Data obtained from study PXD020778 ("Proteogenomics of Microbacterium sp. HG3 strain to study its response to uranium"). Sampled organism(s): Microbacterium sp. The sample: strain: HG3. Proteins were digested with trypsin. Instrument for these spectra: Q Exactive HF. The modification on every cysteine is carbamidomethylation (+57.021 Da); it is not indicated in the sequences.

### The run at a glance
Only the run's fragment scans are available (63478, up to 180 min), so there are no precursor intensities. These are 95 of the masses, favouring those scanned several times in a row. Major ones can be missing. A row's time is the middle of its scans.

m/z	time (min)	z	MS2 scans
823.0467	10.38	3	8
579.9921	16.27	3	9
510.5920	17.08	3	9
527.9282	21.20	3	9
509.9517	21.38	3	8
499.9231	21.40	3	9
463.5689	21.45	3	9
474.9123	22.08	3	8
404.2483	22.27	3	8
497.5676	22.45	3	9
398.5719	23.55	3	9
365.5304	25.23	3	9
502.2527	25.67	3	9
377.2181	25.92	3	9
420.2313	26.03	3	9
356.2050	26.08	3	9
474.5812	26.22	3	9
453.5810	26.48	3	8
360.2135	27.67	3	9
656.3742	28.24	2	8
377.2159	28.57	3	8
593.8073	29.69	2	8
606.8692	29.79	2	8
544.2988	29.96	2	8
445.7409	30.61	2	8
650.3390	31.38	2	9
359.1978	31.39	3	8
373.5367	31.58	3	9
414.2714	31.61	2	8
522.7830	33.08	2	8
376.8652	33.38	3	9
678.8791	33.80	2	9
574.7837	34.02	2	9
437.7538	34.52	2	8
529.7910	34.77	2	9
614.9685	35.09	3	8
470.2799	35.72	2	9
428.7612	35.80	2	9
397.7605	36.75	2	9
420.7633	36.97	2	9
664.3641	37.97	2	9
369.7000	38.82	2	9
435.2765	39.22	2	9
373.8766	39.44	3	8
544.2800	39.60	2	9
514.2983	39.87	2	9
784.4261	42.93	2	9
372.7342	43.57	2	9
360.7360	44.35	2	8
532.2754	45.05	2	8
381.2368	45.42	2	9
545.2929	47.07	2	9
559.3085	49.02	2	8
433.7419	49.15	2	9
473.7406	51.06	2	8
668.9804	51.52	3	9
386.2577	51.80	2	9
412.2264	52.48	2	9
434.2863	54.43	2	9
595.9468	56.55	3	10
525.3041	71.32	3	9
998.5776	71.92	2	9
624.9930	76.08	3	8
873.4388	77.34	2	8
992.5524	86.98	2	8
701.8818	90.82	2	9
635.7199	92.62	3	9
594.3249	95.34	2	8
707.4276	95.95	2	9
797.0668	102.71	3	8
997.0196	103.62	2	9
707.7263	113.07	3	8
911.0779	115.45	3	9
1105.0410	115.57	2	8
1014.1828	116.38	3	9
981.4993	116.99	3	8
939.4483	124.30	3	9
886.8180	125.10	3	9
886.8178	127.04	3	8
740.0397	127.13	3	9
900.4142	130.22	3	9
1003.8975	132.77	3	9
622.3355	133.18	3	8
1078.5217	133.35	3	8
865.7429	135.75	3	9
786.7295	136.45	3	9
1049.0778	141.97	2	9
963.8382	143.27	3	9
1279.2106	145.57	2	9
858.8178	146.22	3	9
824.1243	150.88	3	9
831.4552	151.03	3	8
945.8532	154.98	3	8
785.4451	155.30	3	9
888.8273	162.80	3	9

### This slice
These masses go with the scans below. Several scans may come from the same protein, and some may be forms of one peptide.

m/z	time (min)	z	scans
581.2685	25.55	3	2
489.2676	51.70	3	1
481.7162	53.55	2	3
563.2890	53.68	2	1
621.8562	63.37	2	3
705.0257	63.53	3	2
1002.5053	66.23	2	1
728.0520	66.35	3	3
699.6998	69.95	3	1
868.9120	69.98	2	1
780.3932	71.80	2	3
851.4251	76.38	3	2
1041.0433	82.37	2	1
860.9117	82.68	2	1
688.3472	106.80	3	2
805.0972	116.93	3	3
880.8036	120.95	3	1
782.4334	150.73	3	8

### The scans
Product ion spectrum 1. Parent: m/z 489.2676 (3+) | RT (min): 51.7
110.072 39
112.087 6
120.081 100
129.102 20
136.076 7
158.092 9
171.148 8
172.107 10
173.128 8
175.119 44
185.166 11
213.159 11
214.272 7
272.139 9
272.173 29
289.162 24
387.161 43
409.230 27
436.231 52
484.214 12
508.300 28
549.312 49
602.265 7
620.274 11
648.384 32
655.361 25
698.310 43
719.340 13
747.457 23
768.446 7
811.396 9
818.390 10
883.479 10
Rank 1: M[Oxidation]DKQTVVVLFGGR
Reliability: near certain
Also possible: n/a
Source protein: D-alanine--D-alanine ligase (ddl, A0AAJ5SLT5, Microbacterium maritypicum)
Fragment ions:
120.081: immonium F
436.231: y4
549.312: y5
175.119: y1
648.384: y6
289.162: y3
747.457: y7
719.340: b6
185.166: internal VL-CO
213.159: internal VL
620.274: b5
158.092: y1-NH3
272.139: y3-NH3
602.265: b5-H2O
112.087: immonium R-NH3
Likely also present: RDDPVDLFVHPR, 3+, precursor 489.25. Ions: y2 272.173, b3 387.161, y3 409.230, b4 484.214, y4 508.300, b6 698.310, b7 811.396, y7 883.479

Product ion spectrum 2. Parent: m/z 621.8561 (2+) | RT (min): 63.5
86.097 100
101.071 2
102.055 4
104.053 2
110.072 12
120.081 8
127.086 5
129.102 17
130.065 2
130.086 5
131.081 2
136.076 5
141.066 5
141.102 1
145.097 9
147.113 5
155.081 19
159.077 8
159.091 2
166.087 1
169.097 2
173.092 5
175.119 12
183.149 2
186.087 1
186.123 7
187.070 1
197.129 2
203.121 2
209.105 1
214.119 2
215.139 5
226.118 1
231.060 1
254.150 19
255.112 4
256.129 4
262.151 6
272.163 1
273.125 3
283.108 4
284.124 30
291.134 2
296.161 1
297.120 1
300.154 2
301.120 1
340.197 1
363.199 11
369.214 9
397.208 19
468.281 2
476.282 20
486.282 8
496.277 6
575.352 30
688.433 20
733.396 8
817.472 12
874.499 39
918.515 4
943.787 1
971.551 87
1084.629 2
Rank 1: ASLPGEIVLTSR
Reliability: near certain
Also possible: n/a
Source protein: D-alanine--D-alanine ligase (ddl, A0AAJ5SLT5, Microbacterium maritypicum)
Fragment ions:
86.097: immonium L/I
971.551: y9
874.499: y8
284.124: internal PGE
575.352: y5
688.433: y6
476.282: y4
155.081: internal PG
397.208: internal LPGE
254.150: b3-H2O
175.119: y1
817.472: y7
363.199: y3
369.214: b4
159.077: b2
486.282: y9++
496.277: internal PGEIV
262.151: y2
215.139: internal LT
127.086: internal PG-CO
141.066: b2-H2O
102.055: immonium E
1084.629: y10
197.129: internal LT-H2O
131.081: a2
300.154: internal GEI
272.163: b3
187.070: internal GE

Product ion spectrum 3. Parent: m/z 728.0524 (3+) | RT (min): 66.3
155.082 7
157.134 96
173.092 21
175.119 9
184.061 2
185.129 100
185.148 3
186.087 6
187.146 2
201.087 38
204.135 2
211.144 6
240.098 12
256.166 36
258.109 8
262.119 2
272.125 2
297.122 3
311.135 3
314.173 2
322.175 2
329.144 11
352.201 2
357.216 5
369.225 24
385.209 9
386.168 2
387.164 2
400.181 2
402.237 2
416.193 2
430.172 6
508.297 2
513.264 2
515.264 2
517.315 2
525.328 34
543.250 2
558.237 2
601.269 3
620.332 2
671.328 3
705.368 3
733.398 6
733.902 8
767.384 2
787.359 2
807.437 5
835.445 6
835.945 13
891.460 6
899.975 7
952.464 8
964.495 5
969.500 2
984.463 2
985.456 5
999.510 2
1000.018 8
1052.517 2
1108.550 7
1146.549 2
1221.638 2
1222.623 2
Rank 1: ALAEQGFGGILGVGQGSDRPPR
Reliability: very likely
Also possible: n/a
Source protein: Probable cytosol aminopeptidase (pepA, A0AAJ5VE59, Microbacterium maritypicum)
Fragment ions:
185.129: b2
157.134: a2
201.087: internal AE
256.166: b3
525.328: y4
369.225: y3
173.092: internal AE-CO
240.098: internal EQ-H2O
329.144: internal AEQ
385.209: b4
175.119: y1
733.902: y15++ M+1
952.464: y9-NH3
258.109: internal EQ
1108.550: y11-NH3
835.445: y17++
186.087: internal QG
733.398: y15++
357.216: a4
311.135: internal AEQ-H2O
1221.638: y12-NH3
314.173: internal LAE
352.201: y3-NH3
767.384: y7-NH3
508.297: y4-NH3
262.119: internal GFG
999.510: y20++
416.193: internal GSDR
386.168: internal AEQG
513.264: b5

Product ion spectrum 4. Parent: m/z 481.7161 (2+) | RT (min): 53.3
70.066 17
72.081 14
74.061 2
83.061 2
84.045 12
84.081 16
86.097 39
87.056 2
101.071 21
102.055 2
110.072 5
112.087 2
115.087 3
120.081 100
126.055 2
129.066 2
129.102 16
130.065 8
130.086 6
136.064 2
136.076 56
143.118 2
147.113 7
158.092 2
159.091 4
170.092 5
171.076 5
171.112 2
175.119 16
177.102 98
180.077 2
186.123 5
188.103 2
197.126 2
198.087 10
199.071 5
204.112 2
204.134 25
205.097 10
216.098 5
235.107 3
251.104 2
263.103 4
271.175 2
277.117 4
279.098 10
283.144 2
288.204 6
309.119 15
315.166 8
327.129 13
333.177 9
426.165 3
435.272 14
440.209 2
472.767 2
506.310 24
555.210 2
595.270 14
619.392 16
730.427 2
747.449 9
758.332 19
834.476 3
Rank 1: GFYDFEGK
Reliability: near certain
Also possible: n/a
Source protein: D-alanine--D-alanine ligase (ddl, A0AAJ5SLT5, Microbacterium maritypicum)
Fragment ions:
120.081: immonium F
177.102: a2
136.076: immonium Y
204.134: y2
758.332: y6
84.081: immonium K-NH3
129.102: y1-H2O
595.270: y5
84.045: immonium E-H2O
205.097: b2
279.098: internal YD
333.177: y3
315.166: y3-H2O
147.113: y1
130.086: y1-NH3
186.123: y2-H2O
277.117: internal FE
263.103: internal DF
426.165: internal FYD
235.107: internal DF-CO
102.055: immonium E
555.210: internal YDFE
251.104: internal YD-CO
Likely also present: QSQLAFLR, 2+, precursor 481.77. Ions: y1 175.119, b2 216.098, y2 288.204, y3 435.272, y4 506.310, y5 619.392, y6 747.449, y7 834.476

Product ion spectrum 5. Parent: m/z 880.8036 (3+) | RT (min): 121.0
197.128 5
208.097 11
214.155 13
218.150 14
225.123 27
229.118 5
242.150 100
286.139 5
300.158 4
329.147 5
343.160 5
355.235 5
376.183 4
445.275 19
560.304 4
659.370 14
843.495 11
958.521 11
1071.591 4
Rank 1: IQLNDDEVSRLTGQLDAIVDNIAK
Reliability: very likely
Also possible: n/a
Fragment ions:
242.150: b2
225.123: b2-NH3
445.275: y4
218.150: y2
659.370: y6
214.155: a2
958.521: y9
843.495: y8
229.118: internal EV
343.160: internal LND
329.147: internal VDN
355.235: b3
1071.591: y10
560.304: y5
300.158: internal LDA

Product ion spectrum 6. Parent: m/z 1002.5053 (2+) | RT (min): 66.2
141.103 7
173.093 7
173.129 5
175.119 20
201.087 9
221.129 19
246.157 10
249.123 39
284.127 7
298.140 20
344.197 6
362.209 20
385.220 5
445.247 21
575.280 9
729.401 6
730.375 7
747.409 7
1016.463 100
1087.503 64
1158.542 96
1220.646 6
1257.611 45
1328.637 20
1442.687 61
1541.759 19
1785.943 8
Rank 1: TFLTVNAVAAPTQDEAEAR
Reliability: near certain
Also possible: n/a
Fragment ions:
1016.463: y9
1158.542: y11
1087.503: y10
1442.687: y14
1257.611: y12
249.123: b2
445.247: b4-H2O
175.119: y1
362.209: b3
1328.637: y13
221.129: a2
1541.759: y15
246.157: y2
201.087: internal EA
575.280: y5
730.375: b7-NH3
173.093: internal EA-CO
747.409: b7
344.197: b3-H2O
729.401: b7-H2O

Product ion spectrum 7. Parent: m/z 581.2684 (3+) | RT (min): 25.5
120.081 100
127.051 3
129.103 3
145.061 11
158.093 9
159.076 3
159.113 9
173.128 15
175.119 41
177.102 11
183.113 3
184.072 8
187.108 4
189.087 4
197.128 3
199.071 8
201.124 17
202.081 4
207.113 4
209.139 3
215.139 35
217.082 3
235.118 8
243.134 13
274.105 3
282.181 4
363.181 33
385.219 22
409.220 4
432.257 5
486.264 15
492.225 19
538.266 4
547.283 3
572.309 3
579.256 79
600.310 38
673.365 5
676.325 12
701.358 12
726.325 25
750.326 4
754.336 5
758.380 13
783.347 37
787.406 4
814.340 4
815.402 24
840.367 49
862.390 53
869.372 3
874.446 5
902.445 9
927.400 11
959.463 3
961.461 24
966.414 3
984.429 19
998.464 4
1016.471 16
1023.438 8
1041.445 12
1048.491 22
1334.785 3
Rank 1: RLDTNTGGSGGFSEGMR
Reliability: near certain
Also possible: n/a
Fragment ions:
120.081: immonium F
579.256: y5
840.367: y8
175.119: y1
600.310: b5
783.347: y7
363.181: y3
726.325: y6
815.402: b8
385.219: b3
984.429: y10
492.225: y4
1016.471: b11
486.264: b4
758.380: b7
701.358: b6
1041.445: y11
927.400: y9
145.061: internal GS
158.093: y1-NH3
1023.438: y11-H2O
199.071: internal DT-H2O
184.072: internal GGS-H2O
673.365: a6
787.406: a8
998.464: b11-H2O
202.081: internal GGS
189.087: internal DT-CO
159.076: internal TG
217.082: internal DT
959.463: b10
127.051: internal GS-H2O
274.105: internal SEG
966.414: y10-H2O
Likely also present: ISVGEEDSVAR, 2+, precursor 581.29. Ions: b2 201.124, y4 432.257, y5 547.283, y6 676.325, y8 862.390, y9 961.461, y10 1048.491

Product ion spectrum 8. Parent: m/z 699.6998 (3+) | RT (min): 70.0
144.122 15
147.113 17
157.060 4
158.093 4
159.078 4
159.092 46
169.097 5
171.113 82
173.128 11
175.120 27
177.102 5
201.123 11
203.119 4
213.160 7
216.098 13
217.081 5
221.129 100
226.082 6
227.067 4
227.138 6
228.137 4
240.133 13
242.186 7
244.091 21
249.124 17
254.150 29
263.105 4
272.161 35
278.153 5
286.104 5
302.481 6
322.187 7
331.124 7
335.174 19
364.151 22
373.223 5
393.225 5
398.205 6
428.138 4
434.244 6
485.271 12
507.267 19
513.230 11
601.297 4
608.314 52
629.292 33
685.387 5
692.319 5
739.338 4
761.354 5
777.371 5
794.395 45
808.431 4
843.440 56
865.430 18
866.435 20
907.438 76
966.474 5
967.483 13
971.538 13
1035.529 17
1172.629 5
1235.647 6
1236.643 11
Rank 1: GITFDTGGLSLKPAASM[Oxidation]VGMK
Reliability: very likely
Also possible: n/a
Source protein: Probable cytosol aminopeptidase (pepA, A0AAJ5VE59, Microbacterium maritypicum)
Fragment ions:
171.113: b2
907.438: y9
843.440: y9-CH4SO
272.161: b3
254.150: b3-H2O
364.151: internal TFD
335.174: y3
147.113: y1
1035.529: y10
240.133: internal PAA
216.098: internal TGG
971.538: y10-CH4SO
967.483: b20-NH3++
331.124: internal DTGG
1235.647: y12
434.244: y4
1172.629: b12-H2O
692.319: b7
278.153: y2
739.338: y7
Likely also present: DQKLTVENSDTAWTNAFR, 3+, precursor 699.34. Ions: y1 175.120, b2 244.091, y2 322.187, y3 393.225, b4 485.271, y4 507.267, y5 608.314, b6 685.387, y6 794.395, y7 865.430, y8 966.474

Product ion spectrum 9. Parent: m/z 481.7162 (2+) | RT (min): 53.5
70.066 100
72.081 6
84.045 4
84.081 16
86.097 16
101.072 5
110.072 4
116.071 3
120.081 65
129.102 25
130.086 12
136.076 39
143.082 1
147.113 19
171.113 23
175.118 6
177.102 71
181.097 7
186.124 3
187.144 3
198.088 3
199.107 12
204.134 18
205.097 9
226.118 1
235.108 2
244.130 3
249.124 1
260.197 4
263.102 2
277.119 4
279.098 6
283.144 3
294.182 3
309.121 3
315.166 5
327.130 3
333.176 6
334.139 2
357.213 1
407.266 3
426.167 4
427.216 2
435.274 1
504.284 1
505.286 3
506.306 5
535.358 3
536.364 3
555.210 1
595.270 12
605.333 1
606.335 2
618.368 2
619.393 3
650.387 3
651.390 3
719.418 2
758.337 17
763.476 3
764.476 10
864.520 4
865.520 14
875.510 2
The same precursor as scan 4 and at about the same time. Recurring here: that scan's b2, y1, y2, y3, y5 and y6.
Rank 1: GFYDFEGK
Reliability: near certain
Also possible: n/a
Source protein: D-alanine--D-alanine ligase (ddl, A0AAJ5SLT5, Microbacterium maritypicum)
Fragment ions:
177.102: a2
120.081: immonium F
136.076: immonium Y
129.102: y1-H2O
147.113: y1
204.134: y2
758.337: y6
84.081: immonium K-NH3
595.270: y5
130.086: y1-NH3
205.097: b2
279.098: internal YD
333.176: y3
315.166: y3-H2O
277.119: internal FE
426.167: internal FYD
84.045: immonium E-H2O
186.124: y2-H2O
263.102: internal DF
235.108: internal DF-CO
334.139: internal FEG
555.210: internal YDFE
249.124: internal FE-CO

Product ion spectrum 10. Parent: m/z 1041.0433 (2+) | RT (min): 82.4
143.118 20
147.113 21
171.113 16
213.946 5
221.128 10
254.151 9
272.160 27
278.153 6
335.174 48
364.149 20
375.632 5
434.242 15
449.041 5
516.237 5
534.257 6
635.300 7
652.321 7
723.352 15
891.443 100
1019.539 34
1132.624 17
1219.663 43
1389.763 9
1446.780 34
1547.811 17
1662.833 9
Against scan 8, the neutral mass is about 16.01 Da lighter. The peaks in common include scan 8's b2, b3, y1, y2, y3 and y4. Moved by the same mass: scan 8's y9 to 891.443, y10 to 1019.539, y12 to 1219.663.
Rank 1: GITFDTGGLSLKPAASMVGMK
Reliability: near certain
Also possible: n/a
Source protein: Probable cytosol aminopeptidase (pepA, A0AAJ5VE59, Microbacterium maritypicum)
Fragment ions:
891.443: y9
335.174: y3
1219.663: y12
1019.539: y10
1446.780: y15
272.160: b3
147.113: y1
143.118: a2
364.149: internal TFD
1547.811: y16
1132.624: y11
171.113: b2
723.352: y7
434.242: y4
1389.763: y14
254.151: b3-H2O
635.300: b6
652.321: y6
534.257: b5
278.153: y2

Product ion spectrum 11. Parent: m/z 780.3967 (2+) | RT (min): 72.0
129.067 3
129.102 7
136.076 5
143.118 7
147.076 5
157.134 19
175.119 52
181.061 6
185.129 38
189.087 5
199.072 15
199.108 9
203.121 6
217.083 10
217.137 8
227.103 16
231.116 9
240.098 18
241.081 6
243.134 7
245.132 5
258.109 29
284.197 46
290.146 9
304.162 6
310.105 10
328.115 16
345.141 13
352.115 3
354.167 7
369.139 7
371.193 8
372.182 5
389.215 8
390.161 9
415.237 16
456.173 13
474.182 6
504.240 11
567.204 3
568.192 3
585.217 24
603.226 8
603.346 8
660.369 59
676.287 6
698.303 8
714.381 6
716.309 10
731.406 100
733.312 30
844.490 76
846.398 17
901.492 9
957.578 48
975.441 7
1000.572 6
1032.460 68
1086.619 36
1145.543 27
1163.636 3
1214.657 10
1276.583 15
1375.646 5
Rank 1: ESEQELIAGTLVDR
Reliability: near certain
Also possible: n/a
Fragment ions:
731.406: y7
844.490: y8
660.369: y6
175.119: y1
957.578: y9
1086.619: y10
258.109: internal EQ
585.217: b5-H2O
240.098: internal EQ-H2O
328.115: b3-H2O
199.072: b2-H2O
345.141: internal SEQ
456.173: b4-H2O
217.083: b2
716.309: b6
290.146: y2
371.193: internal QEL
603.346: y5
603.226: b5
389.215: y3
698.303: b6-H2O
243.134: internal EL
474.182: b4
714.381: y7-NH3
189.087: a2
129.067: internal AG
Likely also present: AIVMIGEIGGDAEER, 2+, precursor 780.39. Ions: b2 185.129, b3 284.197, y2 304.162, b4 415.237, y4 504.240, y6 676.287, y7 733.312, y8 846.398, y9 975.441, y10 1032.460, y11 1145.543, y12 1276.583, y13 1375.646

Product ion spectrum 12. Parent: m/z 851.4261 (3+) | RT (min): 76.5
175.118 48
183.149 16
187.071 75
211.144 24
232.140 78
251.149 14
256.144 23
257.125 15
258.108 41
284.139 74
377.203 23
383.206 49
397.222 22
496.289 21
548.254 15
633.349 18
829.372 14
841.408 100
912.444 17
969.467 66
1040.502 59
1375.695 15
Rank 1: IPWVHLDIAGSGEHAGAPYGFTEK
Reliability: very likely
Also possible: n/a
Source protein: Probable cytosol aminopeptidase (pepA, A0AAJ5VE59, Microbacterium maritypicum)
Fragment ions:
841.408: y7
187.071: internal GE
284.139: internal PW
969.467: y9
1040.502: y10
383.206: internal PWV
211.144: b2
377.203: y3
256.144: internal PW-CO
397.222: b3
496.289: b4
633.349: b5
912.444: y8
183.149: a2
1375.695: b13
251.149: internal HL

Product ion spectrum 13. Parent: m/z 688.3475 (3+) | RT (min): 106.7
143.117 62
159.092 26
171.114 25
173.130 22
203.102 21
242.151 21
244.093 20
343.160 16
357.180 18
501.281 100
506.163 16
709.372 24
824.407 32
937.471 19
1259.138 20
Rank 1: AGLQDVIENWLDAHPASAR
Reliability: very likely
Also possible: n/a
Fragment ions:
501.281: y5
143.117: internal GL-CO
824.407: y8
159.092: immonium W
171.114: internal GL
709.372: y7
242.151: b3
244.093: internal QD
937.471: y9
357.180: internal LQD
343.160: internal QDV

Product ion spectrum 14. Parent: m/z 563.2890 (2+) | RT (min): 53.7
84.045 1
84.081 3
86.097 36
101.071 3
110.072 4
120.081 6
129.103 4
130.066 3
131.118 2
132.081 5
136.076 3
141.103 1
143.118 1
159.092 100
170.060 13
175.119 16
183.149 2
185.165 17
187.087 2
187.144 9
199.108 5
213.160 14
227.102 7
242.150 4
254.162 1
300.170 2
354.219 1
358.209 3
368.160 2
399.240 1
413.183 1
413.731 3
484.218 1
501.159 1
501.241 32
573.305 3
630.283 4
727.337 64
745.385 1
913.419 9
Rank 1: VLWPEPGGDR
Reliability: near certain
Also possible: n/a
Source protein: D-alanine--D-alanine ligase (ddl, A0AAJ5SLT5, Microbacterium maritypicum)
Fragment ions:
159.092: immonium W
727.337: y7
86.097: immonium L/I
501.241: y5
185.165: a2
175.119: y1
213.160: b2
913.419: y8
227.102: internal PE
199.108: internal PE-CO
630.283: y6
300.170: internal LW
484.218: y5-NH3
399.240: b3
413.183: internal WPE
84.045: immonium E-H2O

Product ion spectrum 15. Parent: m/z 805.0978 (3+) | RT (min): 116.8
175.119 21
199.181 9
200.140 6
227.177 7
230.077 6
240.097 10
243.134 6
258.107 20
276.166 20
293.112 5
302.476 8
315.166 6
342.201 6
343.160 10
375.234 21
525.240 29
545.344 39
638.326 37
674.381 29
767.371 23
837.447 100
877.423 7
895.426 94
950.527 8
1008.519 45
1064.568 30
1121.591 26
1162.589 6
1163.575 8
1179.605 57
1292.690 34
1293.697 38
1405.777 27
Rank 1: HTSGAALEQILIDNIYEGLVTR
Reliability: likely
Also possible: HTSGAAIEQILIDNIYEGLVTR, long shot
Source protein: ABC transporter substrate-binding protein (F6W70_06190, A0AAD3ZZX5, Microbacterium maritypicum)
Fragment ions under the best match:
837.447: y7
895.426: b9
1179.605: y10
1008.519: b10
545.344: y5
1293.697: y11 M+1
638.326: b7
1292.690: y11
1064.568: y9
525.240: b6
674.381: y6
1405.777: y12
1121.591: b11
767.371: b8
375.234: y3
175.119: y1
276.166: y2
258.107: internal EQ
240.097: internal EQ-H2O
343.160: internal IDN
199.181: internal IL-CO
950.527: y8
227.177: internal IL
877.423: b9-H2O
1162.589: y10-NH3
243.134: internal LE
342.201: internal LID
230.077: internal DN
293.112: internal YE

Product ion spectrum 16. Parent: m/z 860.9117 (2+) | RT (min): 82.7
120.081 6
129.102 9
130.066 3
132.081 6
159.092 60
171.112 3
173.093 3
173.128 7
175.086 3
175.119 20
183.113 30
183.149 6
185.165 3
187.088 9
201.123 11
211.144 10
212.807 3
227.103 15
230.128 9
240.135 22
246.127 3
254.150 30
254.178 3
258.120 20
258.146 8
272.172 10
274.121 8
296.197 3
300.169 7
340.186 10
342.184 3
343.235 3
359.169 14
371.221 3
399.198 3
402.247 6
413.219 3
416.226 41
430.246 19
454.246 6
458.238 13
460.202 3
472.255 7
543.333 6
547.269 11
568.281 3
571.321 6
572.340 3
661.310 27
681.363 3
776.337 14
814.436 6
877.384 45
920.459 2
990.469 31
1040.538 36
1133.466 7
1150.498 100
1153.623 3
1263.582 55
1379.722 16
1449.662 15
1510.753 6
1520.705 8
Rank 1: VTAWLCITDNMPSGR
Reliability: near certain
Also possible: n/a
Source protein: Probable cytosol aminopeptidase (pepA, A0AAJ5VE59, Microbacterium maritypicum)
Fragment ions:
1150.498: y10
159.092: immonium W
1263.582: y11
877.384: y8
416.226: y4
990.469: y9
254.150: b3-H2O
183.113: b2-H2O
661.310: y6
175.119: y1
430.246: a4
1449.662: y12
359.169: internal TAW
776.337: y7
458.238: b4
201.123: b2
547.269: y5
274.121: internal LC
1520.705: y13
1133.466: y10-NH3
173.128: a2
472.255: internal TAWL
300.169: internal WL
571.321: b5
543.333: a5
399.198: y4-NH3
460.202: internal WLC
246.127: internal LC-CO
173.093: internal TA

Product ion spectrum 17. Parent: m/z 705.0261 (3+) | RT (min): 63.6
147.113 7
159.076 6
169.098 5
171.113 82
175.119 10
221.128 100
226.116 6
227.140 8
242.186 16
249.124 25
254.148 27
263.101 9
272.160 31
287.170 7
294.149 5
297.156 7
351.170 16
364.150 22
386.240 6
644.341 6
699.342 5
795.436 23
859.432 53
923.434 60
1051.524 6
Relative to scan 8, the neutral mass is about 15.98 Da heavier. Recurring here: scan 8's b2, b3 and y1. Shifted by that mass: scan 8's y9 to 923.434, y10 to 1051.524.
Rank 1: GITFDTGGLSLKPAASM[Oxidation]VGM[Oxidation]K
Reliability: very likely
Also possible: n/a
Source protein: Probable cytosol aminopeptidase (pepA, A0AAJ5VE59, Microbacterium maritypicum)
Fragment ions:
221.128: internal TF-CO
171.113: b2
923.434: y9
859.432: y9-CH4SO
272.160: b3
254.148: b3-H2O
249.124: internal TF
364.150: internal TFD
351.170: y3
242.186: internal LK
263.101: internal FD
147.113: y1
287.170: y3-CH4SO
159.076: internal TG
1051.524: y10
644.341: b13++
386.240: y4-CH4SO
699.342: precursor-NH3+++
294.149: y2
169.098: internal PA

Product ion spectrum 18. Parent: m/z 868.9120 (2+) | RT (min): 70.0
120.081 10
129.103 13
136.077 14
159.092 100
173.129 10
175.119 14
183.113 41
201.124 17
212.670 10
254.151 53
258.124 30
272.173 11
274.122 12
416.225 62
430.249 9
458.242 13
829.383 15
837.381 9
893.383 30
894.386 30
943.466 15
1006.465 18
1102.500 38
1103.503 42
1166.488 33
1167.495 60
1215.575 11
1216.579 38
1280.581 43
Against scan 16, this peptide measures about 16.00 Da heavier. Shared peaks include scan 16's b2, b4, y1 and y4. Shifted by that mass: scan 16's y8 to 893.383, y9 to 1006.465, y10 to 1166.488.
Rank 1: VTAWLCITDNM[Oxidation]PSGR
Reliability: near certain
Also possible: n/a
Source protein: Probable cytosol aminopeptidase (pepA, A0AAJ5VE59, Microbacterium maritypicum)
Fragment ions:
159.092: immonium W
416.225: y4
254.151: b3-H2O
1103.503: y10-CH4SO M+1
183.113: b2-H2O
1102.500: y10-CH4SO
1166.488: y10
894.386: y8 M+1
893.383: y8
258.124: internal AW
1006.465: y9
201.124: b2
829.383: y8-CH4SO
175.119: y1
458.242: b4
274.122: internal LC
1215.575: y11-CH4SO
173.129: a2
430.249: a4

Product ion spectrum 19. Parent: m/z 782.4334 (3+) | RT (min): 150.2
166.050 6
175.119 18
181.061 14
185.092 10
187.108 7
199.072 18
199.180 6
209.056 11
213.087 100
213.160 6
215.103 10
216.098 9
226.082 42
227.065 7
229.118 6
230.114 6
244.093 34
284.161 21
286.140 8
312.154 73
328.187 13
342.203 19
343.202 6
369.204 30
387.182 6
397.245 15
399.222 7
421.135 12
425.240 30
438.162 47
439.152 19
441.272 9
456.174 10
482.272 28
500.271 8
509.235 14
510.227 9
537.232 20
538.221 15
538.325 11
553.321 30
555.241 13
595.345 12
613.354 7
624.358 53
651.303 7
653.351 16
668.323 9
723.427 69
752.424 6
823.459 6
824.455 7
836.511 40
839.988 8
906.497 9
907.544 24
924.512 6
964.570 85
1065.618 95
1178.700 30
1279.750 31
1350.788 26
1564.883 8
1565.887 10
Rank 1: ENPDVIIDVATLTGAIVAALGHR
Reliability: near certain
Also possible: n/a
Source protein: Probable cytosol aminopeptidase (pepA, A0AAJ5VE59, Microbacterium maritypicum)
Fragment ions:
213.087: internal PD
1065.618: y11
964.570: y10
312.154: internal PDV
723.427: y7
624.358: y6
438.162: b4-H2O
226.082: b2-H2O
836.511: y8
244.093: b2
1279.750: y13
553.321: y5
425.240: internal PDVI
1178.700: y12
369.204: y3
1350.788: y14
907.544: y9
537.232: b5-H2O
342.203: internal IID
175.119: y1
653.351: internal PDVIID
555.241: b5
328.187: internal DVI
538.325: internal PDVII
185.092: internal PD-CO
215.103: internal DV
1565.887: y16 M+1
456.174: b4
441.272: internal DVII
668.323: b6
216.098: a2
286.140: internal DVA
1564.883: y16
227.065: b2-NH3
187.108: internal DV-CO
399.222: internal IDVA
651.303: b6-NH3
213.160: internal VI
230.114: internal TGA
229.118: internal ID

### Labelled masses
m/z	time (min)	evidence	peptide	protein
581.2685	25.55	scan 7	RLDTNTGGSGGFSEGMR	-
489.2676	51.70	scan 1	M[Oxidation]DKQTVVVLFGGR	ddl
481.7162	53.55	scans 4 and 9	GFYDFEGK	ddl
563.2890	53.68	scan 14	VLWPEPGGDR	ddl
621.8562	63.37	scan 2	ASLPGEIVLTSR	ddl
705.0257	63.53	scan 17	GITFDTGGLSLKPAASM[Oxidation]VGM[Oxidation]K	pepA
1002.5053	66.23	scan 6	TFLTVNAVAAPTQDEAEAR	-
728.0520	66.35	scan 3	ALAEQGFGGILGVGQGSDRPPR	pepA
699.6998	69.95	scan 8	GITFDTGGLSLKPAASM[Oxidation]VGMK	pepA
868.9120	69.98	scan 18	VTAWLCITDNM[Oxidation]PSGR	pepA
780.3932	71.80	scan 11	ESEQELIAGTLVDR	-
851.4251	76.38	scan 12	IPWVHLDIAGSGEHAGAPYGFTEK	pepA
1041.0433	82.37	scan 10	GITFDTGGLSLKPAASMVGMK	pepA
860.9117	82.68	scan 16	VTAWLCITDNMPSGR	pepA
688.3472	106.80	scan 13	AGLQDVIENWLDAHPASAR	-
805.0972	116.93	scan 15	HTSGAALEQILIDNIYEGLVTR (I or L uncertain)	ABC transporter substrate-binding protein (A0AAD3ZZX5)
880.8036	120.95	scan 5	IQLNDDEVSRLTGQLDAIVDNIAK	-
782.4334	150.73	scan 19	ENPDVIIDVATLTGAIVAALGHR	pepA

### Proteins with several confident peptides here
- Scans 1, 2, 4, 9 and 14: 4 peptides of D-alanine--D-alanine ligase (ddl, A0AAJ5SLT5, Microbacterium maritypicum). These scans cover residues 1-13, 76-85 and 247-266 of its 360 residues.
- Scans 3, 8, 10, 12, 16, 17, 18 and 19: 5 peptides of Probable cytosol aminopeptidase (pepA, A0AAJ5VE59, Microbacterium maritypicum). These scans cover residues 204-225, 246-266, 291-305, 344-366 and 446-469 of its 490 residues.